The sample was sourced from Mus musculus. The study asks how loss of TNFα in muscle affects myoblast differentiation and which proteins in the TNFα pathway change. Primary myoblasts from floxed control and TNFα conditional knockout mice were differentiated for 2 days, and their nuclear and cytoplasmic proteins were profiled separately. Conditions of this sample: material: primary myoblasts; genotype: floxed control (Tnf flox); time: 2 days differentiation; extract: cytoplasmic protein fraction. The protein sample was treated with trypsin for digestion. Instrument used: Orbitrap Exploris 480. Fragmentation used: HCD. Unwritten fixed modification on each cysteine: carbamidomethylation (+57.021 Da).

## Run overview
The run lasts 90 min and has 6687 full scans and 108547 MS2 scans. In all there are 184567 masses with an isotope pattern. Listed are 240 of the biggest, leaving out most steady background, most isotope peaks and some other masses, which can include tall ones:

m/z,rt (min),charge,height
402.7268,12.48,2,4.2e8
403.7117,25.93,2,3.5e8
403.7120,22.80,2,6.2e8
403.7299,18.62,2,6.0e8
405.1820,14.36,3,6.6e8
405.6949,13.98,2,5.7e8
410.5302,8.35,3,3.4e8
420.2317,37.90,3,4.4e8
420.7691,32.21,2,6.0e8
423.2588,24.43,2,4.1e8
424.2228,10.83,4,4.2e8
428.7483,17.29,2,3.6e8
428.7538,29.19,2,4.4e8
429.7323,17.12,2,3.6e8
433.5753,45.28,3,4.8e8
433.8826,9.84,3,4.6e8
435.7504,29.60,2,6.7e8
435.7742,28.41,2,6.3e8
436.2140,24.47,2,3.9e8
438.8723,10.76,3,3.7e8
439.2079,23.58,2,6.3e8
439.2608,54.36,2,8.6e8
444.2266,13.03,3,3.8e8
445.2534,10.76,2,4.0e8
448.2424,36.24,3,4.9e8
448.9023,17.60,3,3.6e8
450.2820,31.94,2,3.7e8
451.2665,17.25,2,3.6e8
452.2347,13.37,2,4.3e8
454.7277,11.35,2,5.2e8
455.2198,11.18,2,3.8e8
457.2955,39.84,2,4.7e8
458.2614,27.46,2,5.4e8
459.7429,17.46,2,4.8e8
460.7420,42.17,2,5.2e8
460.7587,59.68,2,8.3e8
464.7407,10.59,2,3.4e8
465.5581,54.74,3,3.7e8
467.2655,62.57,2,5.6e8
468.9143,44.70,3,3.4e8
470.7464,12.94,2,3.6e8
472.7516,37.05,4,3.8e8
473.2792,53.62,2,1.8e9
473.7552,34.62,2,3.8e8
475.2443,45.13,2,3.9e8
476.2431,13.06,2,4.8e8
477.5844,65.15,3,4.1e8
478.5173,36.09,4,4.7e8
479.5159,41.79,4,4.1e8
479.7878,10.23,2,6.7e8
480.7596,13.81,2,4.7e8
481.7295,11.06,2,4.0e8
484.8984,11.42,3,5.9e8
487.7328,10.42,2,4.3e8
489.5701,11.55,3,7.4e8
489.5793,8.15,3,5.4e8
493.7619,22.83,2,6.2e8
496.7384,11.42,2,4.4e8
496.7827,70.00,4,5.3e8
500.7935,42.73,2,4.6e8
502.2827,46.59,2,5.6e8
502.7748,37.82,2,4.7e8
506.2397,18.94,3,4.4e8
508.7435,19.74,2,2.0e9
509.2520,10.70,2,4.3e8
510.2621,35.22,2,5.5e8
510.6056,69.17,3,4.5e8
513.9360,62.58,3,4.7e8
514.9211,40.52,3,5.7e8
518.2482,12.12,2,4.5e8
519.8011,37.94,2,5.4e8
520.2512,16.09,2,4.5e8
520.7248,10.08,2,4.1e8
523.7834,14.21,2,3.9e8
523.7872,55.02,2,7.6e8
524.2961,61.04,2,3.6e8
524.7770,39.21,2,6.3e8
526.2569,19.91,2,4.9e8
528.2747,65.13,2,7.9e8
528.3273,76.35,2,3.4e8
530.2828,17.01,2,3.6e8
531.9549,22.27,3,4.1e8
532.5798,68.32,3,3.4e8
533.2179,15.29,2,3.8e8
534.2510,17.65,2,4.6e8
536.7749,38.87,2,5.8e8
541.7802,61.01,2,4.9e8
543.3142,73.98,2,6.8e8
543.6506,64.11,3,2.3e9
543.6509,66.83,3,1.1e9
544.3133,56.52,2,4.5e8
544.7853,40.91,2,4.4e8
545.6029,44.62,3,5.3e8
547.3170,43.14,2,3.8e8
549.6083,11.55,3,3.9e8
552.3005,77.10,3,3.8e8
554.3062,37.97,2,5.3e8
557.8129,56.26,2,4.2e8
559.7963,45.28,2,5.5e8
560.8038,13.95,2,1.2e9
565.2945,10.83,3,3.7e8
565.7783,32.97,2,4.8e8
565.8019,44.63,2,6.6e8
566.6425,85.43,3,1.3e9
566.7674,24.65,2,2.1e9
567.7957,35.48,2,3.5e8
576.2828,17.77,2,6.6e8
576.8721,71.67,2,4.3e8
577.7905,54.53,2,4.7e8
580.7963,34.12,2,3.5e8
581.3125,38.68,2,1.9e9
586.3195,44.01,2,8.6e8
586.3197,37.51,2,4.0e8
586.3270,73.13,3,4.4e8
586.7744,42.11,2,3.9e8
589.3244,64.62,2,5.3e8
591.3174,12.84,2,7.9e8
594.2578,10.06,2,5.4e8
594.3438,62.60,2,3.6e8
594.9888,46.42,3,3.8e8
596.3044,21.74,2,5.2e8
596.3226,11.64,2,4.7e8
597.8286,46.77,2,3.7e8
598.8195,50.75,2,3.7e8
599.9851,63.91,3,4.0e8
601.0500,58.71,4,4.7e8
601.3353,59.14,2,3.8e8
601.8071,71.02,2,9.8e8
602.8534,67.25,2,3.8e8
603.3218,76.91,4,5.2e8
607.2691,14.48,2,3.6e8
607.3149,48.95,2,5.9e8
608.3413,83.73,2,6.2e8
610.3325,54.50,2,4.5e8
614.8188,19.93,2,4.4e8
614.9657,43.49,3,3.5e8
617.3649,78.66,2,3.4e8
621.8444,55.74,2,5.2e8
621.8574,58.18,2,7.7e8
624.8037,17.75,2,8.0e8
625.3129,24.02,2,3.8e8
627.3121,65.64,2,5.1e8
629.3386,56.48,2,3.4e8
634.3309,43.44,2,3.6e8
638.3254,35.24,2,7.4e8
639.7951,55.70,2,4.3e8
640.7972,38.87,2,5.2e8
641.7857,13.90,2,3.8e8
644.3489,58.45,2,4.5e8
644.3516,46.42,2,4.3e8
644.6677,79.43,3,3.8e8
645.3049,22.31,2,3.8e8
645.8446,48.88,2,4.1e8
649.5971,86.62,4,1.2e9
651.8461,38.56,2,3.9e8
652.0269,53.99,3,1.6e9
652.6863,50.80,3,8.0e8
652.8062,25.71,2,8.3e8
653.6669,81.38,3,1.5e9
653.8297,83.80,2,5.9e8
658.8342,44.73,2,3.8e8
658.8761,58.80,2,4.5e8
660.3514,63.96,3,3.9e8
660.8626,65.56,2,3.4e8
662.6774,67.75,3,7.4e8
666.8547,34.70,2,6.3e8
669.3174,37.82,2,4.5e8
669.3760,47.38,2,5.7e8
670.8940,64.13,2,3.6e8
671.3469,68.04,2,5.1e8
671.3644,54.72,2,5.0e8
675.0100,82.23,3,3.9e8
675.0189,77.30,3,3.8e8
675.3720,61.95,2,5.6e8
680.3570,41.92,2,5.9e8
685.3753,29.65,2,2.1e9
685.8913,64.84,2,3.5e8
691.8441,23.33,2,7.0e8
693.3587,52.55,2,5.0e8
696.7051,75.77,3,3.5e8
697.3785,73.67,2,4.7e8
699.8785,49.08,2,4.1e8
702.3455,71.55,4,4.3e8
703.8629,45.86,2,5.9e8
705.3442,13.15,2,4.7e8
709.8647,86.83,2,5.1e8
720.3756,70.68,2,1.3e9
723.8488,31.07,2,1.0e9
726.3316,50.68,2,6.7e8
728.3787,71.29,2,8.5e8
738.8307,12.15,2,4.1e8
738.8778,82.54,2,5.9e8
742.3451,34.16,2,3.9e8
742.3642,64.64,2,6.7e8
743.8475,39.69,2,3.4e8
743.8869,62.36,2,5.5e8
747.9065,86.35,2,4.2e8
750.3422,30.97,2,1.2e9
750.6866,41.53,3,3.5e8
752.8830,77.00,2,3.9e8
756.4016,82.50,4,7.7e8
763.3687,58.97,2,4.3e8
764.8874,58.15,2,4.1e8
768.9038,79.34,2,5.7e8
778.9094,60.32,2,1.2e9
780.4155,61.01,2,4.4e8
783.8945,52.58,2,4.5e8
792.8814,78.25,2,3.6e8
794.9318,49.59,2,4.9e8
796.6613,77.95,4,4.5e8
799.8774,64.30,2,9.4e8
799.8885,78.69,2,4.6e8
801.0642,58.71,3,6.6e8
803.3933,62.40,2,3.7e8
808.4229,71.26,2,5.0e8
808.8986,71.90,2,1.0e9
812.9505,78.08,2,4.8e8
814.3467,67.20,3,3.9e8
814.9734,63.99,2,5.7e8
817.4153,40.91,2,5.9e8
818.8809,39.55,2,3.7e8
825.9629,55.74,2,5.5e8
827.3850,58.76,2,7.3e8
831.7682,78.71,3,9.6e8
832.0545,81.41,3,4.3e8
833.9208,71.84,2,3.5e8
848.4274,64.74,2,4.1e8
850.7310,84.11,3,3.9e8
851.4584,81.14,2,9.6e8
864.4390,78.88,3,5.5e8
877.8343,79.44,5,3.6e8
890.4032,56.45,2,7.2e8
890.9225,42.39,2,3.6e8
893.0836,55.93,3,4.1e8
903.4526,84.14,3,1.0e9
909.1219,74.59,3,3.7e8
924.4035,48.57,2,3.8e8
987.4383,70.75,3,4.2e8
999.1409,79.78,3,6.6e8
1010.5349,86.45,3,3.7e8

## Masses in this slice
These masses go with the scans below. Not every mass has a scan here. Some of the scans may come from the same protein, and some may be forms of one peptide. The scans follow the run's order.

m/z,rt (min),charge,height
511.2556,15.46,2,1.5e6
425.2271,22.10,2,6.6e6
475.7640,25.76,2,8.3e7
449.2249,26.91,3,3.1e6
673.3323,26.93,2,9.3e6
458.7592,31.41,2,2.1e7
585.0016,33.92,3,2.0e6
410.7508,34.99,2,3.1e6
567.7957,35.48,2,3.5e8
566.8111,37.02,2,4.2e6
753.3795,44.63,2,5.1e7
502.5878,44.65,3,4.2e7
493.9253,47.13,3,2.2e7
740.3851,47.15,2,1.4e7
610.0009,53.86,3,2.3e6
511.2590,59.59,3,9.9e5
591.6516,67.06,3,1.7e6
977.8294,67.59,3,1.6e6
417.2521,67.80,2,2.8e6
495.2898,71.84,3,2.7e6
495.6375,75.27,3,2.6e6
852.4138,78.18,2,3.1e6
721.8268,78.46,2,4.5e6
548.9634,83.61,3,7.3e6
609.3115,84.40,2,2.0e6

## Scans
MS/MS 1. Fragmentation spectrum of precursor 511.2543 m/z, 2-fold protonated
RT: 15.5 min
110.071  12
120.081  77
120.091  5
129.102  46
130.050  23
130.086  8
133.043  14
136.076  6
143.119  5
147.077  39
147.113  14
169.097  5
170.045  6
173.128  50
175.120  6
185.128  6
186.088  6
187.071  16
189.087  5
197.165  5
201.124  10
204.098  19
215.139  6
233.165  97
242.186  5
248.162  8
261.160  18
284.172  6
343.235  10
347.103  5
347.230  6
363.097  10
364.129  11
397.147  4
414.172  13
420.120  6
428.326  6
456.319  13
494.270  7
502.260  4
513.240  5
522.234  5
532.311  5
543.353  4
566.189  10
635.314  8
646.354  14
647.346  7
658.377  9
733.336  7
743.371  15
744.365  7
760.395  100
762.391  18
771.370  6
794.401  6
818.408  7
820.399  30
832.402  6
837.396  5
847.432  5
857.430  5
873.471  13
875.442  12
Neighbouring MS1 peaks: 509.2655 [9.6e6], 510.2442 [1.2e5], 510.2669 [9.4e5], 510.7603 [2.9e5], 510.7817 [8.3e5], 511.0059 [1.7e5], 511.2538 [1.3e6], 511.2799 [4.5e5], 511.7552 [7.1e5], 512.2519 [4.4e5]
Assigned peaks: y1 147.077, y2 204.098, y3 364.129, y5 566.189, b2 242.186, b3 343.235, b4 456.319, b5 543.353, b6 658.377, b7 818.408, y1-NH3 130.050, y2-H2O 186.088, y2-NH3 187.071, y3-NH3 347.103, a4 428.326, internal SDC 363.097, internal SDCG 420.120, immonium C(cam) 133.043
Sequence: KITISDCGQ 99%

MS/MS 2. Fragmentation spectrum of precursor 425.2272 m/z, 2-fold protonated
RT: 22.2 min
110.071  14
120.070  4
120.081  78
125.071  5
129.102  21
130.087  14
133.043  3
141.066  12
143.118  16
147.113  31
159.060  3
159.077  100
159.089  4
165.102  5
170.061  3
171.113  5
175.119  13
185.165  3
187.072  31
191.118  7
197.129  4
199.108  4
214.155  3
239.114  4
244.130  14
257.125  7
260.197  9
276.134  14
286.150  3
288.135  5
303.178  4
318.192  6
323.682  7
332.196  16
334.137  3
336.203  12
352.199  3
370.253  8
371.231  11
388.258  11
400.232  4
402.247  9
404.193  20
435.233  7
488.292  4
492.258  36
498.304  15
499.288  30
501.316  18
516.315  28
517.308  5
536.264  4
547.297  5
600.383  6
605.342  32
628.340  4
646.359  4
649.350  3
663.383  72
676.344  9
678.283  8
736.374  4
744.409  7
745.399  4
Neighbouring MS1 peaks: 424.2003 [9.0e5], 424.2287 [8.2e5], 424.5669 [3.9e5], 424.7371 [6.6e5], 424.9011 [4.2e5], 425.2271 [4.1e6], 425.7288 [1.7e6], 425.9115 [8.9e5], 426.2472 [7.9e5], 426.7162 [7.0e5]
Assigned peaks: y1 147.113, y2 260.197, y3 388.258, y4 516.315, y5 663.383, y5^2 332.196, b2 187.072, b3 334.137, y1-H2O 129.102, y1-NH3 130.087, y3-NH3 371.231, y4-H2O 498.304, y4-NH3 499.288, y5-NH3 646.359, y5-NH3^2 323.682, a2 159.077, internal QQ 257.125, internal FQ 276.134, internal FQQ 404.193, immonium F 120.081
Sequence: DAFQQIK 99%

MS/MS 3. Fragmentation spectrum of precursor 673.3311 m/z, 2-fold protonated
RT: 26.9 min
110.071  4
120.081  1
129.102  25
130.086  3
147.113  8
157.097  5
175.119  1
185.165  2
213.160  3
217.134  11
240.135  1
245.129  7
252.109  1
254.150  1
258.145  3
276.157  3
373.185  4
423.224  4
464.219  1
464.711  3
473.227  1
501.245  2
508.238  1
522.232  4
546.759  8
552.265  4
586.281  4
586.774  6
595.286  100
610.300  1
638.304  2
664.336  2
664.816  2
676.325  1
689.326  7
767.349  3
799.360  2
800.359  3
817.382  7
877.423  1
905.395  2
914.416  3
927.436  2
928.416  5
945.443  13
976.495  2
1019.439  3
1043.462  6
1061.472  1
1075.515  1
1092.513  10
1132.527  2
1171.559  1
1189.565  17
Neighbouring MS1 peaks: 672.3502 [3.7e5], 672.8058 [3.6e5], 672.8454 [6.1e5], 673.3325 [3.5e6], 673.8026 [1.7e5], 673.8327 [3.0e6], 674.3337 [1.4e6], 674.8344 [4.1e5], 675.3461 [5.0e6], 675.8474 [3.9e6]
Assigned peaks: y1 147.113, y2 276.157, y3 423.224, y4 552.265, y5 689.326, y6 817.382, y7 945.443, y7^2 473.227, y8 1092.513, y8^2 546.759, y9 1189.565, y9^2 595.286, b2 157.097, b3 254.150, y1-NH3 130.086, y2-H2O 258.145, y6-NH3 800.359, y7-H2O 927.436, y7-NH3 928.416, y7-H2O^2 464.219, y7-NH3^2 464.711, y9-H2O 1171.559, y9-H2O^2 586.281, y9-NH3^2 586.774, a2 129.102, p-NH3^2 664.816, internal PF-CO 217.134, internal PF 245.129, internal PFQ 373.185, internal PFQQ 501.245, internal PFQQH 638.304, internal PFQQHE 767.349, immonium H 110.071, immonium F 120.081
Sequence: GVPFQQHEFEK 99%

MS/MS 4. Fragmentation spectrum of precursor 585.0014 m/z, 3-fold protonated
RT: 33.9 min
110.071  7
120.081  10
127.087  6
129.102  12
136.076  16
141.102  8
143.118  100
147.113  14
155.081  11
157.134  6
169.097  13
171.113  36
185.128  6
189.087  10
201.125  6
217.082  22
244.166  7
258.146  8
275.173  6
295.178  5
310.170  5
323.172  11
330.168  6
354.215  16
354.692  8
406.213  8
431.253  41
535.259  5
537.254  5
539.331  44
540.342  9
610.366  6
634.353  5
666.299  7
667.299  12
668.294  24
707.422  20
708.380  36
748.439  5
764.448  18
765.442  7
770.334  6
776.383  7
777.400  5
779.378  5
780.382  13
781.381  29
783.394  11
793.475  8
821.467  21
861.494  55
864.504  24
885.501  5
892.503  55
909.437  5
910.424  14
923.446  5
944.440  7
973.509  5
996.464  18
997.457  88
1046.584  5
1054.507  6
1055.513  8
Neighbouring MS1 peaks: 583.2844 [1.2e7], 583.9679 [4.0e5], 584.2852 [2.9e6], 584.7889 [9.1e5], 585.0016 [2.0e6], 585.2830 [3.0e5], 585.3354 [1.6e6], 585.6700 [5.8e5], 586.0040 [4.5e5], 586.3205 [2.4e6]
Assigned peaks: y5 539.331, y6 610.366, y7 707.422, y7^2 354.215, y8 764.448, y9 861.494, y9^2 431.253, b7 708.380, b7^2 354.692, b8 821.467, b9 892.503, b11 1046.584, b6-H2O^2 310.170, a8 793.475, a9 864.504, internal APGP 323.172
Sequence: RGQPTPALAPGPAPAPVR 90%

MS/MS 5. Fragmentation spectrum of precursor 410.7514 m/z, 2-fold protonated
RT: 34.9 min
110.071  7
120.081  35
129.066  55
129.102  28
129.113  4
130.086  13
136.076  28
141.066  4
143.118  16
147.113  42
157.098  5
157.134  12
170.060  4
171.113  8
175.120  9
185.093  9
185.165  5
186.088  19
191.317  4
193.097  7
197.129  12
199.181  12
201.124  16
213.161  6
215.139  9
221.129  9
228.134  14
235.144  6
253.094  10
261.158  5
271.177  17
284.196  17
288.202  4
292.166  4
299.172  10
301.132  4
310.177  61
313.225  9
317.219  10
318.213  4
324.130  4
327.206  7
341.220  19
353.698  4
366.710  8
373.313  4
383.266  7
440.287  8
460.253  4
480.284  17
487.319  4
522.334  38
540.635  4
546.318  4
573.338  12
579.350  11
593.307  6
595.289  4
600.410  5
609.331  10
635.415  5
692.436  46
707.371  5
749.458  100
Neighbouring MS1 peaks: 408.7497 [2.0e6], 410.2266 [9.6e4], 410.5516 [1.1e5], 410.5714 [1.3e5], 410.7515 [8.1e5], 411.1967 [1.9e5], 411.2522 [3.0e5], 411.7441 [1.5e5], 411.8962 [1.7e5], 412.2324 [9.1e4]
Assigned peaks: y1 147.113, y2 310.177, y4 522.334, y5 635.415, y5^2 318.213, y6 692.436, y7 749.458, b2 129.066, b3 186.088, b4 299.172, y1-H2O 129.102, y1-NH3 130.086, y2-H2O 292.166, a4 271.177, internal GL-CO 143.118, internal GL 171.113, internal LV-CO 185.165, internal LV 213.161, internal GGL 228.134, internal GLL 284.196, internal GGLL 341.220, internal GLLV 383.266, immonium Y 136.076
Sequence: AGGLLVYK 99%

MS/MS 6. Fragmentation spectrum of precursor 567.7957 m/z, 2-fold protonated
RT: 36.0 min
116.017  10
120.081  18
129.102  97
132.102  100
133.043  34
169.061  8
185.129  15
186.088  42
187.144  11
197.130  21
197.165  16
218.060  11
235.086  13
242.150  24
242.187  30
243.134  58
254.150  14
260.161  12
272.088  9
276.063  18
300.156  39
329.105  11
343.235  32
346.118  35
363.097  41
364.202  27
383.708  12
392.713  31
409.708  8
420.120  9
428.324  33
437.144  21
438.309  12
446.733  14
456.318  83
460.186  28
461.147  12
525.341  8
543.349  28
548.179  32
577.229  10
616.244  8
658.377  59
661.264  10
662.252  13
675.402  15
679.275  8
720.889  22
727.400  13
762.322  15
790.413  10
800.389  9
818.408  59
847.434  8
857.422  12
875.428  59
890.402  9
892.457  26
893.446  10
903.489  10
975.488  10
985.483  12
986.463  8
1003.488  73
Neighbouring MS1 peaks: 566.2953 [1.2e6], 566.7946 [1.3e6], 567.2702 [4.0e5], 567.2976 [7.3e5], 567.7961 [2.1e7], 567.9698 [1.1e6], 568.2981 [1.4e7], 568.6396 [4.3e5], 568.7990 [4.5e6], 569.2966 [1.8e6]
Relative to scan 1, this peptide measures about 113.08 Da heavier. The peaks in common include that scan's b2, b3, b4, b5, b6 and b7. Shifted by that mass: that scan's y1 to 260.161 (y2 here), y5 to 679.275 (y6 here).
Assigned peaks: y1 132.102, y2 260.161, y6 679.275, b2 242.187, b3 343.235, b4 456.318, b5 543.349, b6 658.377, b7 818.408, b7^2 409.708, b8 875.428, b9 1003.488, y2-H2O 242.150, y2-NH3 243.134, y3-NH3 300.156, y4-NH3 460.186, y6-H2O 661.264, b4-H2O 438.309, b5-H2O 525.341, b8-H2O 857.422, b9-H2O 985.483, b9-NH3 986.463, a4 428.324, a7 790.413, a8 847.434, a9 975.488, internal GQ 186.088, internal CG 218.060, internal DC 276.063, internal CGQ 346.118, internal SDC 363.097, internal SDCG 420.120, internal DCGQ 461.147, immonium C(cam) 133.043
Sequence: KITISDCGQL 99%

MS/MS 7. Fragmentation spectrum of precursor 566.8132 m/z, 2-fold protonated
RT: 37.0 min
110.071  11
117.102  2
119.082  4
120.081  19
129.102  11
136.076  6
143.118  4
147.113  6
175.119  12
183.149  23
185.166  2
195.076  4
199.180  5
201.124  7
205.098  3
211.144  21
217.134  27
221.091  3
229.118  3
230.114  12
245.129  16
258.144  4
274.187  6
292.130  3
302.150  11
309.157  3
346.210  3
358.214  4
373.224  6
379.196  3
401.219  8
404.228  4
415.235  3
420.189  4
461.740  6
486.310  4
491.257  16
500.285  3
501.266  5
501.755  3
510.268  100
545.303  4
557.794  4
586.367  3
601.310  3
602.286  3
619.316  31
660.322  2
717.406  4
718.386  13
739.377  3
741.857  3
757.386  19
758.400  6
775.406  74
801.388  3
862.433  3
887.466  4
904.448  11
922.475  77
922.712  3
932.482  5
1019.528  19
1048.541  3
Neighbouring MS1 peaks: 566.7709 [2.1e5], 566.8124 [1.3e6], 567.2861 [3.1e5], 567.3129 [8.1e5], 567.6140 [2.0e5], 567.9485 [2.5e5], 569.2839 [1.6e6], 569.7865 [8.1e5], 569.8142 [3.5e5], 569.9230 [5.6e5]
Assigned peaks: y1 175.119, y3 404.228, y4 491.257, y5 619.316, y6 718.386, y7 775.406, y8 922.475, y8^2 461.740, y9 1019.528, y9^2 510.268, b2 211.144, b3 358.214, b4 415.235, y5-H2O 601.310, y5-NH3 602.286, y9-H2O^2 501.266, y9-NH3^2 501.755, a2 183.149, internal FG 205.098, internal PF-CO 217.134, internal TQ 230.114, internal PF 245.129, internal PFG 302.150, internal PFGV 401.219, immonium F 120.081
Sequence: LPFGVQSTQR 90%

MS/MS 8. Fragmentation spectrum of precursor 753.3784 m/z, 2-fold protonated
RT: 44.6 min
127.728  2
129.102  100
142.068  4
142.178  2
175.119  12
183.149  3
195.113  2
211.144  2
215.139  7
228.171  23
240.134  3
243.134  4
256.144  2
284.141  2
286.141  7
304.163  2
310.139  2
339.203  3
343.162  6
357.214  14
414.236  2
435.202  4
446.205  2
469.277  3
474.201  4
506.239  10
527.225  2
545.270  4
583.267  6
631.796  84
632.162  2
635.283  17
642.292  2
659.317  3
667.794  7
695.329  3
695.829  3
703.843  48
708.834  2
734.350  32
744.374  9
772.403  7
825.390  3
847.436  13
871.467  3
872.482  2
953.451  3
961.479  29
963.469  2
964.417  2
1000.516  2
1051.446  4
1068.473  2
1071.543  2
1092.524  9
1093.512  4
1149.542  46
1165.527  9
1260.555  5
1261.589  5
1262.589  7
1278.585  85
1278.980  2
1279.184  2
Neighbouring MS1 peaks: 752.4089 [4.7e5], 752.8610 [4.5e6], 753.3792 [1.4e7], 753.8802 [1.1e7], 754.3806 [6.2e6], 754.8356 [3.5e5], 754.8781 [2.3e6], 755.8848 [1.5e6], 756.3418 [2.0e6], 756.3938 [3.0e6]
Assigned peaks: y1 175.119, y2 304.163, y3 435.202, y4 506.239, y5 635.283, y6 734.350, y7 847.436, y8 961.479, y9 1092.524, y10 1149.542, y11 1278.585, y12^2 703.843, b2 228.171, b3 357.214, b4 414.236, b6 659.317, b7 772.403, b8 871.467, b9 1000.516, b10 1071.543, y12-NH3^2 695.329, b2-NH3 211.144, b3-H2O 339.203, b6-NH3 642.292, p-H2O^2 744.374, internal KEGM 446.205, y12-NH3^2 iso1 695.829
Sequence: VKEGMNIVEAMER 99%

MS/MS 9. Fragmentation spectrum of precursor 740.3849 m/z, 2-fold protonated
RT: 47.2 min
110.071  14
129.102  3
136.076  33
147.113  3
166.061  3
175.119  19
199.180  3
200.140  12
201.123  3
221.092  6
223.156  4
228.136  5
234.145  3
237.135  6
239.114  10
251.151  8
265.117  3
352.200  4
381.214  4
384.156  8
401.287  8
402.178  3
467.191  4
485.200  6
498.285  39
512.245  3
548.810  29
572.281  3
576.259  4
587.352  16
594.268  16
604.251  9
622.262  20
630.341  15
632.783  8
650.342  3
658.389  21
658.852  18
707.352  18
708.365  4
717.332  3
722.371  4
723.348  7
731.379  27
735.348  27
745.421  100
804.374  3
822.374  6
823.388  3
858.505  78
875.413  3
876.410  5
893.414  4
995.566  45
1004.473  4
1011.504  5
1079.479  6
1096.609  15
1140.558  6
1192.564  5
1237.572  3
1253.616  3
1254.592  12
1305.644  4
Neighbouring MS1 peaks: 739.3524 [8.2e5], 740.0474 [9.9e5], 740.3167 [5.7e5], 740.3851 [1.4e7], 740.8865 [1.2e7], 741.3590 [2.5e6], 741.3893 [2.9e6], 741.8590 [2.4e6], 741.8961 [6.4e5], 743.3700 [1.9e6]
Assigned peaks: y1 175.119, y3 401.287, y5 587.352, y6 658.389, y7 745.421, y8 858.505, y9 995.566, y9^2 498.285, y10 1096.609, y10^2 548.810, y11^2 630.341, y12^2 658.852, b2 221.092, b3 384.156, b4 485.200, b5 622.262, b6 735.348, b7 822.374, b8 893.414, b10 1079.479, b11 1192.564, b12 1305.644, y12-NH3^2 650.342, b4-H2O 467.191, b5-H2O 604.251, b6-H2O 717.332, b7-H2O 804.374, b8-H2O 875.413, a5 594.268, a6 707.352, p-H2O^2 731.379, internal LS 201.123, internal HL-CO 223.156, internal TH 239.114, internal HL 251.151, internal YT 265.117, internal THL 352.200, internal YTH 402.178, immonium H 110.071, immonium Y 136.076
Sequence: YGYTHLSAGELLR 99%

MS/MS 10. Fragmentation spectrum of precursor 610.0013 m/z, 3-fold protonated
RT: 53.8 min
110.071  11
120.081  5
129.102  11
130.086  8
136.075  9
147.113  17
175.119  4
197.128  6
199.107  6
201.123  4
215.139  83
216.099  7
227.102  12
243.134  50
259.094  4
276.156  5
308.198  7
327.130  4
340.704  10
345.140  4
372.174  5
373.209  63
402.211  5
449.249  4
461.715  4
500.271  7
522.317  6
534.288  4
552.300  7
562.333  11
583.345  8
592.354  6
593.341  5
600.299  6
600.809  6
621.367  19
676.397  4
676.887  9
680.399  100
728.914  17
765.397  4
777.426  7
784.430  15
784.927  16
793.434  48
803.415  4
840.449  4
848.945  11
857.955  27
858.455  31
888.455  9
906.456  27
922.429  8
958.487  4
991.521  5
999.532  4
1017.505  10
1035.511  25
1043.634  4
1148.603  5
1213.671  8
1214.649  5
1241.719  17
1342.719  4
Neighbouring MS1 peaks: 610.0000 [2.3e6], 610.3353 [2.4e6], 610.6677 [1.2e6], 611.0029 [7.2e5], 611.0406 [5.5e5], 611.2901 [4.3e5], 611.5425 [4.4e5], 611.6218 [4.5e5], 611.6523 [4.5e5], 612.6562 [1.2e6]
Assigned peaks: y1 147.113, y2 276.156, y3 373.209, y5 583.345, y6 680.399, y6^2 340.704, y9 1043.634, y9^2 522.317, y11 1241.719, y11^2 621.367, y13^2 728.914, y14^2 793.434, y15^2 857.955, b2 243.134, b3 372.174, b8 922.429, b8^2 461.715, b9 1035.511, b10 1148.603, y1-H2O 129.102, y1-NH3 130.086, y12-H2O^2 676.397, y12-NH3^2 676.887, y14-H2O^2 784.430, y14-NH3^2 784.927, y15-H2O^2 848.945, b9-H2O 1017.505, a2 215.139, internal PT 199.107, internal SQ 216.099, internal PE 227.102, internal EE 259.094, internal IPP 308.198, internal ESQ-H2O 327.130, internal ESQ 345.140, internal PTHL 449.249, internal PTHLI 562.333, immonium H 110.071, y15^2 iso1 858.455
Sequence: LEESQPTHLIPPLPEK 99%

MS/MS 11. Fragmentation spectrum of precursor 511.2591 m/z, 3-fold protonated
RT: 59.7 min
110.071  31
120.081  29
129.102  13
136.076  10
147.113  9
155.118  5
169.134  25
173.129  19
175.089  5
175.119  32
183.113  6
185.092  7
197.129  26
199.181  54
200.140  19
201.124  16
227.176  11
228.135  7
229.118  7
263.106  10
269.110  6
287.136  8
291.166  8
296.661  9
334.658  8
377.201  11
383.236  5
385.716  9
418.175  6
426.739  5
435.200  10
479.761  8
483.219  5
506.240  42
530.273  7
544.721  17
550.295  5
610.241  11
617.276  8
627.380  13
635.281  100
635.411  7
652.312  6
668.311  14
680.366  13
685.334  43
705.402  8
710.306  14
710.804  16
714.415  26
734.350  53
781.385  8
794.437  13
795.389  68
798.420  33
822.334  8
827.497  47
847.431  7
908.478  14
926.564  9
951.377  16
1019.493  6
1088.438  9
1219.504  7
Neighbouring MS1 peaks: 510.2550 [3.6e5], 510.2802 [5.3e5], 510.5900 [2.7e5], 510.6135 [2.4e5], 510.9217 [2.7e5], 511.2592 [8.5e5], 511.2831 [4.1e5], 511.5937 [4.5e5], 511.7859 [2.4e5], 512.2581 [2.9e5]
Against scan 8, the neutral mass is about 26.01 Da heavier. Recurring here: that scan's y1, y3, y4, y5, y6 and y7. Shifted by that mass: that scan's b6 to 685.334, b7 to 798.420.
Assigned peaks: y1 175.119, y3 435.200, y4 506.240, y5 635.281, y6 734.350, y7 847.431, b6 685.334, b7 798.420, y2-NH3 287.136, y3-NH3 418.175, y5-H2O 617.276, b3-H2O^2 183.113, b6-NH3 668.311, b6-NH3^2 334.658, b7-NH3 781.385
Sequence: (+26)-VKEGMNIVEAMER 80%; anything else 20%

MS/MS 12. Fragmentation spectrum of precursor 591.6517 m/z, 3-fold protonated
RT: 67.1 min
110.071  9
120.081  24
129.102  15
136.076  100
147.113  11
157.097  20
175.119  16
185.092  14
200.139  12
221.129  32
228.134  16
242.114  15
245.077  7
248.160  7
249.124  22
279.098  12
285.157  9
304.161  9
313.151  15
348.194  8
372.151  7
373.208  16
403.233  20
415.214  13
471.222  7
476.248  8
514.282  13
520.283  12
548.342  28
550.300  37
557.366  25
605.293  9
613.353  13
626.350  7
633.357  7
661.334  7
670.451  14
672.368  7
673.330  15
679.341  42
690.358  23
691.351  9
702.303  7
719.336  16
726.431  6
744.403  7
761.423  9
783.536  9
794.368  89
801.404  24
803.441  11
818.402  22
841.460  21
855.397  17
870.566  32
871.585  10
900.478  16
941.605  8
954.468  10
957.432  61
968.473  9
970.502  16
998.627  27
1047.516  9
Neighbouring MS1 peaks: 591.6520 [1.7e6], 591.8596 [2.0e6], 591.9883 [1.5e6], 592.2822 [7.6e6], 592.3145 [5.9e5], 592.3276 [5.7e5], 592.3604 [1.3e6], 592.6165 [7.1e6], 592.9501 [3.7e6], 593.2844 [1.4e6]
Assigned peaks: y1 147.113, y3 415.214, y4 514.282, y5 613.353, y6 726.431, y7 841.460, y8 970.502, b6 690.358, b7 803.441, b9 1047.516, y1-H2O 129.102, b6-NH3 673.330, internal GNI 285.157, immonium H 110.071, immonium Y 136.076
Sequence: KNIYGNIEDLVVHMK 99%
Another precursor seems to contribute: TFVQENVYDEFVER, charge 3, m/z 592.28; its peaks: y1 175.119, b2 249.124, y2 304.161, b3 348.194, y3 403.233, b4 476.248, y4 550.300, b5 605.293, y5 679.341, b6 719.336, y6 794.368, b7 818.402, y7 957.432

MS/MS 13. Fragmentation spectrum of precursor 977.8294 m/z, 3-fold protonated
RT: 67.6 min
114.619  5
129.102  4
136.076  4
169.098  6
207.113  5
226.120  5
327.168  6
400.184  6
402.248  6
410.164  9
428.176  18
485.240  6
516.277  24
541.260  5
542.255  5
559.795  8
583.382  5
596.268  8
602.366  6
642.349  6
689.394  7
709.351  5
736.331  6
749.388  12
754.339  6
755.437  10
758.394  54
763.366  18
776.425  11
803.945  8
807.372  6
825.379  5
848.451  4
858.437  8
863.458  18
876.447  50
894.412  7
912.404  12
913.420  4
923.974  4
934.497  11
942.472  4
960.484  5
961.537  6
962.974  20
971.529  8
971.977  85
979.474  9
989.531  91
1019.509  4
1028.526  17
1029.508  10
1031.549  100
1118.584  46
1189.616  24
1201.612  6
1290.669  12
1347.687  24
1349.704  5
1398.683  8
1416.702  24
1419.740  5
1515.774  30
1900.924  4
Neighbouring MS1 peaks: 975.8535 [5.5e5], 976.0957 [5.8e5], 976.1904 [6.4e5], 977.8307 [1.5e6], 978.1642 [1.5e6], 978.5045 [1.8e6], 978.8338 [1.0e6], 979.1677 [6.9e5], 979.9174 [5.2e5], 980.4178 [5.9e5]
Assigned peaks: y3 402.248, y5 602.366, y6 689.394, y7 776.425, y8 863.458, y9 934.497, y10 1031.549, y10^2 516.277, y11 1118.584, y11^2 559.795, y12 1189.616, y13 1290.669, y14 1347.687, y16 1515.774, y16^2 758.394, y21^2 971.977, y22^2 1028.526, b7 763.366, b8 876.447, b9 989.531, b11 1201.612, b14 1416.702, b20 1900.924, y16-H2O^2 749.388, y21-H2O^2 962.974, y22-H2O^2 1019.509, b8-H2O 858.437, b9-H2O 971.529, b14-H2O 1398.683, a2 207.113, a8 848.451, a9 961.537, internal PA 169.098, internal PAG 226.120, internal GTPA 327.168, internal PN(deam)GGT 428.176
Sequence: SFGDKDLILPN(deam)GGTPAGTASPASSSSLLNR 95%

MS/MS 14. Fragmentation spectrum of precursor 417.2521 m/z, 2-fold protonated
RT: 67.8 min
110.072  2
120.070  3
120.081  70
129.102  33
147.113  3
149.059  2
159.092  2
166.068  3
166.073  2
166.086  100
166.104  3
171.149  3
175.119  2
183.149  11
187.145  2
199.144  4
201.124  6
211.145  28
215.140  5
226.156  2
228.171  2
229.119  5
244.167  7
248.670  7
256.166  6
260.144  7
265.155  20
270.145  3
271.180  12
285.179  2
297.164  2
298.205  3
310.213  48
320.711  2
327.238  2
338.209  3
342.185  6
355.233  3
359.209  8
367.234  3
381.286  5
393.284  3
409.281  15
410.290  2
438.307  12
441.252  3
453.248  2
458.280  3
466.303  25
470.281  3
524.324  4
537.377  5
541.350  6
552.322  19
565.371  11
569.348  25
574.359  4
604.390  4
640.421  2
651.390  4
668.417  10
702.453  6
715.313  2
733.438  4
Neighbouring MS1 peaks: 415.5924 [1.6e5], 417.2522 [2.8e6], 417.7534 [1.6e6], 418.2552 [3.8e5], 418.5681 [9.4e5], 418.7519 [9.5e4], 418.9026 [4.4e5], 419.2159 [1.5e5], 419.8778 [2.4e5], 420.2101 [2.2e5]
Assigned peaks: y1 166.086, y2 265.155, y5 574.359, y6 702.453, b2 260.144, b4 470.281, b5 569.348, b5^2 285.179, b6 668.417, b4-NH3 453.248, b5-NH3 552.322, b6-NH3 651.390, a5 541.350, a6 640.421, internal VV-CO 171.149, internal PL-CO 183.149, internal VV 199.144, internal PL 211.145, internal KP 226.156, internal PLV 310.213, internal PLVV 409.281, internal KPLV 438.307, immonium F 120.081
Sequence: MKPLVVF 90%

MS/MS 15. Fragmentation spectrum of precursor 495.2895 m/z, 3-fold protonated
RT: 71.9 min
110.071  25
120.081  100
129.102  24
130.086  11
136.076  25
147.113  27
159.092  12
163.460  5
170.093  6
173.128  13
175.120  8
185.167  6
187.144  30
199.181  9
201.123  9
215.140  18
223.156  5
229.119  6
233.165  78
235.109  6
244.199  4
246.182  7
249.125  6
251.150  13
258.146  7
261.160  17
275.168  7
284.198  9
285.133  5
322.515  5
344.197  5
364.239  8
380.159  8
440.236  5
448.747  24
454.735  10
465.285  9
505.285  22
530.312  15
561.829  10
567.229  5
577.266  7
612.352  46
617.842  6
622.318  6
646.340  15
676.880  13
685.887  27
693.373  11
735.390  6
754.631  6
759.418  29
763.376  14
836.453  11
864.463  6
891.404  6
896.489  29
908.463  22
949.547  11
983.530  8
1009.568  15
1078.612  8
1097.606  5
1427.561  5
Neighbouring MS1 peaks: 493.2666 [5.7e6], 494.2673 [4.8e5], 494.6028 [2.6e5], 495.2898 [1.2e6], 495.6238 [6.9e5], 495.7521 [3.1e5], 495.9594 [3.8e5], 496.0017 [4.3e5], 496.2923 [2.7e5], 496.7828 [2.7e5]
Assigned peaks: y1 147.113, y2 275.168, y5 646.340, y6 759.418, y7 896.489, y7^2 448.747, y8 1009.568, y8^2 505.285, y9^2 561.829, y10^2 612.352, y11^2 685.887, b2 261.160, y1-H2O 129.102, y1-NH3 130.086, y2-NH3 258.146, y7-NH3^2 440.236, y11-H2O^2 676.880, b3-H2O 344.197, b8-H2O 949.547, a2 233.165, internal TI-CO 187.144, internal TI 215.140, internal LH-CO 223.156, internal FT 249.125, internal LH 251.150, internal TILH 465.285, immonium H 110.071, immonium F 120.081
Sequence: LFTILHLEEIQK 99%

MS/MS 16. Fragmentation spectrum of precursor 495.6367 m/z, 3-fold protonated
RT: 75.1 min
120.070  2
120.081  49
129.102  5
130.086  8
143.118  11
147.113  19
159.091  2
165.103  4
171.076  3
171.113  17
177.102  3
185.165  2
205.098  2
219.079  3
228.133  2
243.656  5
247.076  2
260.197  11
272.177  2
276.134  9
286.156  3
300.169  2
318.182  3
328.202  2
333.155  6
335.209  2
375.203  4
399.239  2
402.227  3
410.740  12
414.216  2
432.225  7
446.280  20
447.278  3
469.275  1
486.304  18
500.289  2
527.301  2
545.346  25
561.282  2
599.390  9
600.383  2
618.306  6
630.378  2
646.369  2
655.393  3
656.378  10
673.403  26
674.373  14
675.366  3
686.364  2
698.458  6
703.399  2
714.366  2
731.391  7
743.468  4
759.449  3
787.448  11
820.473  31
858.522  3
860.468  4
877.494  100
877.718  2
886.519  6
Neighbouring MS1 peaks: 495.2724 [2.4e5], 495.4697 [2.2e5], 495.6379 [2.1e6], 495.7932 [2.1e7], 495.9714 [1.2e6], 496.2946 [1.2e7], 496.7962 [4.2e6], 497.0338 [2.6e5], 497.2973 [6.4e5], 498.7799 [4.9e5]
Assigned peaks: y4 486.304, y4^2 243.656, y5 599.390, y6 698.458, b7 787.448, b8 886.519, y4-NH3 469.275, b5-H2O^2 300.169, a7 759.449, a8 858.522
Sequence: RYPLSGLVLPTLR 90%
Another precursor seems to contribute: LGFQVWLK, charge 2, m/z 495.79; its peaks: y1 147.113, b2 171.113, y2 260.197, b3 318.182, y3 446.280, y4 545.346, y5 673.403, b6 731.391, y6 820.473, y7 877.494

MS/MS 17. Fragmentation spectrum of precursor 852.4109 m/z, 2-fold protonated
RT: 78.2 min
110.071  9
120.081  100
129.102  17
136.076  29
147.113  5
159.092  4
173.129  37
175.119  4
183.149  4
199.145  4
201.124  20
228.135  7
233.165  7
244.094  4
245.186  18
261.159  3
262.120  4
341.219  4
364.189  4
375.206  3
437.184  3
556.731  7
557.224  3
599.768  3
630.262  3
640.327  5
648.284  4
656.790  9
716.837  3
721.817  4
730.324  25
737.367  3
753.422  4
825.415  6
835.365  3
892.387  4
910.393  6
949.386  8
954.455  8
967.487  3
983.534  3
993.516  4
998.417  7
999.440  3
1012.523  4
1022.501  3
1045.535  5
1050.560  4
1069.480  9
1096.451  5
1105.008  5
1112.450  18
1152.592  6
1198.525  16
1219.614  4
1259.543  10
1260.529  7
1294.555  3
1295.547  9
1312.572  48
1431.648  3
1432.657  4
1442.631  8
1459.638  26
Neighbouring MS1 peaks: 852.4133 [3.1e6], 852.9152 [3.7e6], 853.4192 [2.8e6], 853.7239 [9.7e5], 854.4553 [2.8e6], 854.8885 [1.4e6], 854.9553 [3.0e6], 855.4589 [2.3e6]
Assigned peaks: y2 245.186, b2 201.124, b3 364.189, b7 825.415, b8 954.455, b9 1069.480, b10 1198.525, b10^2 599.768, b11 1312.572, b11^2 656.790, b12 1459.638, b12^2 730.324, b11-H2O 1294.555, b11-NH3 1295.547, b12-NH3^2 721.817, a2 173.129, a12 1431.648, internal FI-CO 233.165, internal EN 244.094, internal FI 261.159, internal NF 262.120, internal NFI 375.206, immonium F 120.081, immonium Y 136.076, a12 iso1 1432.657
Sequence: SIYGEKFEDENFIL 99%

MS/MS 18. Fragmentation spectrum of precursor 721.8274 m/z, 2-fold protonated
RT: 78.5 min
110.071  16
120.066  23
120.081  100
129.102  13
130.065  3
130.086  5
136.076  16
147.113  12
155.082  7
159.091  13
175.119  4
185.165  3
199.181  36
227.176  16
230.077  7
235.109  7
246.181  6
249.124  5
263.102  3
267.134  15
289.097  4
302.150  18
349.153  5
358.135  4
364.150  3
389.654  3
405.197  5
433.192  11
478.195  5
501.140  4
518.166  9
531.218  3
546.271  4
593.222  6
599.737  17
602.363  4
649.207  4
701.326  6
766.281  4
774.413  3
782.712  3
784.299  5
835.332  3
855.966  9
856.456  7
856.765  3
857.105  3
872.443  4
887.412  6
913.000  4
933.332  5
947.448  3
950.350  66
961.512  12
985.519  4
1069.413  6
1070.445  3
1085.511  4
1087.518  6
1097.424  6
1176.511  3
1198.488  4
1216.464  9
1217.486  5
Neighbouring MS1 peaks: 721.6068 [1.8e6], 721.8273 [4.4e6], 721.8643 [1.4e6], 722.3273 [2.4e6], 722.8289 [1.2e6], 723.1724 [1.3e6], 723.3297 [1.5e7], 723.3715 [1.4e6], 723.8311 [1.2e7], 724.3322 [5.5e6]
Assigned peaks: y1 120.066, y2 267.134, y7 784.299, y11 1216.464, b2 227.176, b8 947.448, b11 1176.511, y2-H2O 249.124, y3-H2O 364.150, y5-H2O 478.195, y7-H2O 766.281, a2 199.181, internal GGD 230.077, internal PGF 302.150, internal QGGD 358.135, internal PGFM 433.192, internal PGFMC 593.222, immonium F 120.081
Sequence: IIPGFMCQGGDFT 80%; anything else 20%

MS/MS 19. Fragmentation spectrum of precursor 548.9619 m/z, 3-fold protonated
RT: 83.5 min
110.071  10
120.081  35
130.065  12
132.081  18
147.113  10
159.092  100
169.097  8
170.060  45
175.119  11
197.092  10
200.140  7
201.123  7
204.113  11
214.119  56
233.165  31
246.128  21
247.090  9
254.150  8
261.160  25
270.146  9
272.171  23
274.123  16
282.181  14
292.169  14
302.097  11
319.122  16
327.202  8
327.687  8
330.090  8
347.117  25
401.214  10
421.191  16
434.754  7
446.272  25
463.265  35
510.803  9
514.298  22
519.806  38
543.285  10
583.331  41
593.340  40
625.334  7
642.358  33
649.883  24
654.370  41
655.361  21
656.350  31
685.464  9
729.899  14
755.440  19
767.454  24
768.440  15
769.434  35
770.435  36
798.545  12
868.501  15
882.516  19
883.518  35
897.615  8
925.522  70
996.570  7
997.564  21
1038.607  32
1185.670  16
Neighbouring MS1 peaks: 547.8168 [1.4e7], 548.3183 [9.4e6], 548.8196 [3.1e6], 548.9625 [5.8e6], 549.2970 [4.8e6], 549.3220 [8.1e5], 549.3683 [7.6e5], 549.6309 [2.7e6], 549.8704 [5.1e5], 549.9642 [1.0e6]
Assigned peaks: y1 175.119, y4 446.272, y5 583.331, y5^2 292.169, y6 654.370, y6^2 327.687, y7 767.454, y8 868.501, y8^2 434.754, y9 925.522, y9^2 463.265, y10 1038.607, y10^2 519.806, y11 1185.670, y11^2 593.340, y12^2 649.883, y13^2 729.899, b2 347.117, y10-H2O^2 510.803, a2 319.122, p-NH3^3 543.285, internal SL 201.123, internal LF-CO 233.165, internal CL-CO 246.128, internal LF 261.160, internal CL 274.123, internal CLF 421.191, immonium H 110.071, immonium F 120.081, immonium W 159.092
Sequence: WCLFLGTLAHSLAR 99%

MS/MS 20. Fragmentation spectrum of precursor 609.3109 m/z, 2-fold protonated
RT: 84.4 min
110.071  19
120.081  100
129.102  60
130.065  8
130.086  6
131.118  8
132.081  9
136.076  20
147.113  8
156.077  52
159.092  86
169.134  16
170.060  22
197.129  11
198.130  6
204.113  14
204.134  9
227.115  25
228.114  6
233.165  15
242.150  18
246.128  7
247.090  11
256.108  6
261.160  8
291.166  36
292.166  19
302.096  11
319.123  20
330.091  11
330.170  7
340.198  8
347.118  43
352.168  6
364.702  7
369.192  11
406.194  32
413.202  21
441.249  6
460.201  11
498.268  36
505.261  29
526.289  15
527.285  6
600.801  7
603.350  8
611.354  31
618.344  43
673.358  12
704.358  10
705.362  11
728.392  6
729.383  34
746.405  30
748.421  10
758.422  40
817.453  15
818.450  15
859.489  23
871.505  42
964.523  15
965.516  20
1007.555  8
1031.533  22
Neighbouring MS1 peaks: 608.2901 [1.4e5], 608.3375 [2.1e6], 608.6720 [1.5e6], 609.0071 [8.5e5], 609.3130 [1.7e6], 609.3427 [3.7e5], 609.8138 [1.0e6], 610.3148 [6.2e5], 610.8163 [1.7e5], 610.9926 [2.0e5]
Compared with scan 19, this peptide measures about 427.26 Da lighter. The peaks in common include that scan's b2. Shifted by that mass: scan 19's y5 to 156.077 (y1 here), y6 to 227.115 (y2 here), y7 to 340.198 (y3 here), y8 to 441.249 (y4 here), y9 to 498.268 (y5 here).
Assigned peaks: y1 156.077, y2 227.115, y3 340.198, y4 441.249, y5 498.268, y6 611.354, y7 758.422, y8 871.505, y9 1031.533, b2 347.118, b3 460.201, a2 319.123, p-NH3^2 600.801, internal LF-CO 233.165, internal LF 261.160, immonium H 110.071, immonium F 120.081, immonium W 159.092
Sequence: WCLFLGTLAH 99%

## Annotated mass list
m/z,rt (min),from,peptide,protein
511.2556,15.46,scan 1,KITISDCGQ,Ppia
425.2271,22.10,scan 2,DAFQQIK,Dpp7
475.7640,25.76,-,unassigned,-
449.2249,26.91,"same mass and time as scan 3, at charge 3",GVPFQQHEFEK,Naglu
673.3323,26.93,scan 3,GVPFQQHEFEK,Naglu
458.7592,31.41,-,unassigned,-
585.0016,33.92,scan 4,RGQPTPALAPGPAPAPVR,Dnajb6
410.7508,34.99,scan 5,AGGLLVYK,Naglu
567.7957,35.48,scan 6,KITISDCGQL,Ppia
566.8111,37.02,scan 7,LPFGVQSTQR,Dpp7
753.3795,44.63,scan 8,VKEGMNIVEAMER,Ppia
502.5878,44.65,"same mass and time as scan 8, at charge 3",VKEGMNIVEAMER,Ppia
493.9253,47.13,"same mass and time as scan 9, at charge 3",YGYTHLSAGELLR,Cmpk1
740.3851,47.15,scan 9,YGYTHLSAGELLR,Cmpk1
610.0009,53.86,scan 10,LEESQPTHLIPPLPEK,Snx30
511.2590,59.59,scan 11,(+26)-VKEGMNIVEAMER (uncertain),"Ppia, if the peptide is right"
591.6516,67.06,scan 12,KNIYGNIEDLVVHMK,Agps
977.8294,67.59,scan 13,SFGDKDLILPN(deam)GGTPAGTASPASSSSLLNR,Snx30
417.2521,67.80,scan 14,MKPLVVF,Cmpk1
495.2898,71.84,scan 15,LFTILHLEEIQK,Mcub
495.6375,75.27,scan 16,RYPLSGLVLPTLR,Agps
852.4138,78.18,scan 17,SIYGEKFEDENFIL,Ppia
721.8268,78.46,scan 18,IIPGFMCQGGDFT (uncertain),"Ppia, if the peptide is right"
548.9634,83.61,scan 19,WCLFLGTLAHSLAR,Naglu
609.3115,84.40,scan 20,WCLFLGTLAH,Naglu

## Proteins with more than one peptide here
- Scans 1, 6, 8 and 17: 4 peptides of Peptidyl-prolyl cis-trans isomerase A (Ppia, P17742). These scans cover residues 77-90, 132-144 and 155-164 of its 164 residues. Scans 11 and 18 may belong here too.
- Scans 2 and 7: 2 peptides of Dipeptidyl peptidase 2 (Dpp7, Q9ET22). These scans cover residues 124-133 and 232-238 of its 506 residues.
- Scans 3, 5, 19 and 20: 4 peptides of Alpha-N-acetylglucosaminidase (Naglu, O88325). These scans cover residues 592-599 and 673-697 of its 739 residues.
- Scans 9 and 14: 2 peptides of UMP-CMP kinase (Cmpk1, Q9DBP5). These scans cover residues 1-7 and 27-39 of its 196 residues.
- Scans 10 and 13: 2 peptides of Sorting nexin-30 (Snx30, Q8CE50). These scans cover residues 48-77 and 143-158 of its 437 residues.
- Scans 12 and 16: 2 peptides of Alkyldihydroxyacetonephosphate synthase, peroxisomal (Agps, Q8C0I1). These scans cover residues 104-116 and 310-324 of its 645 residues.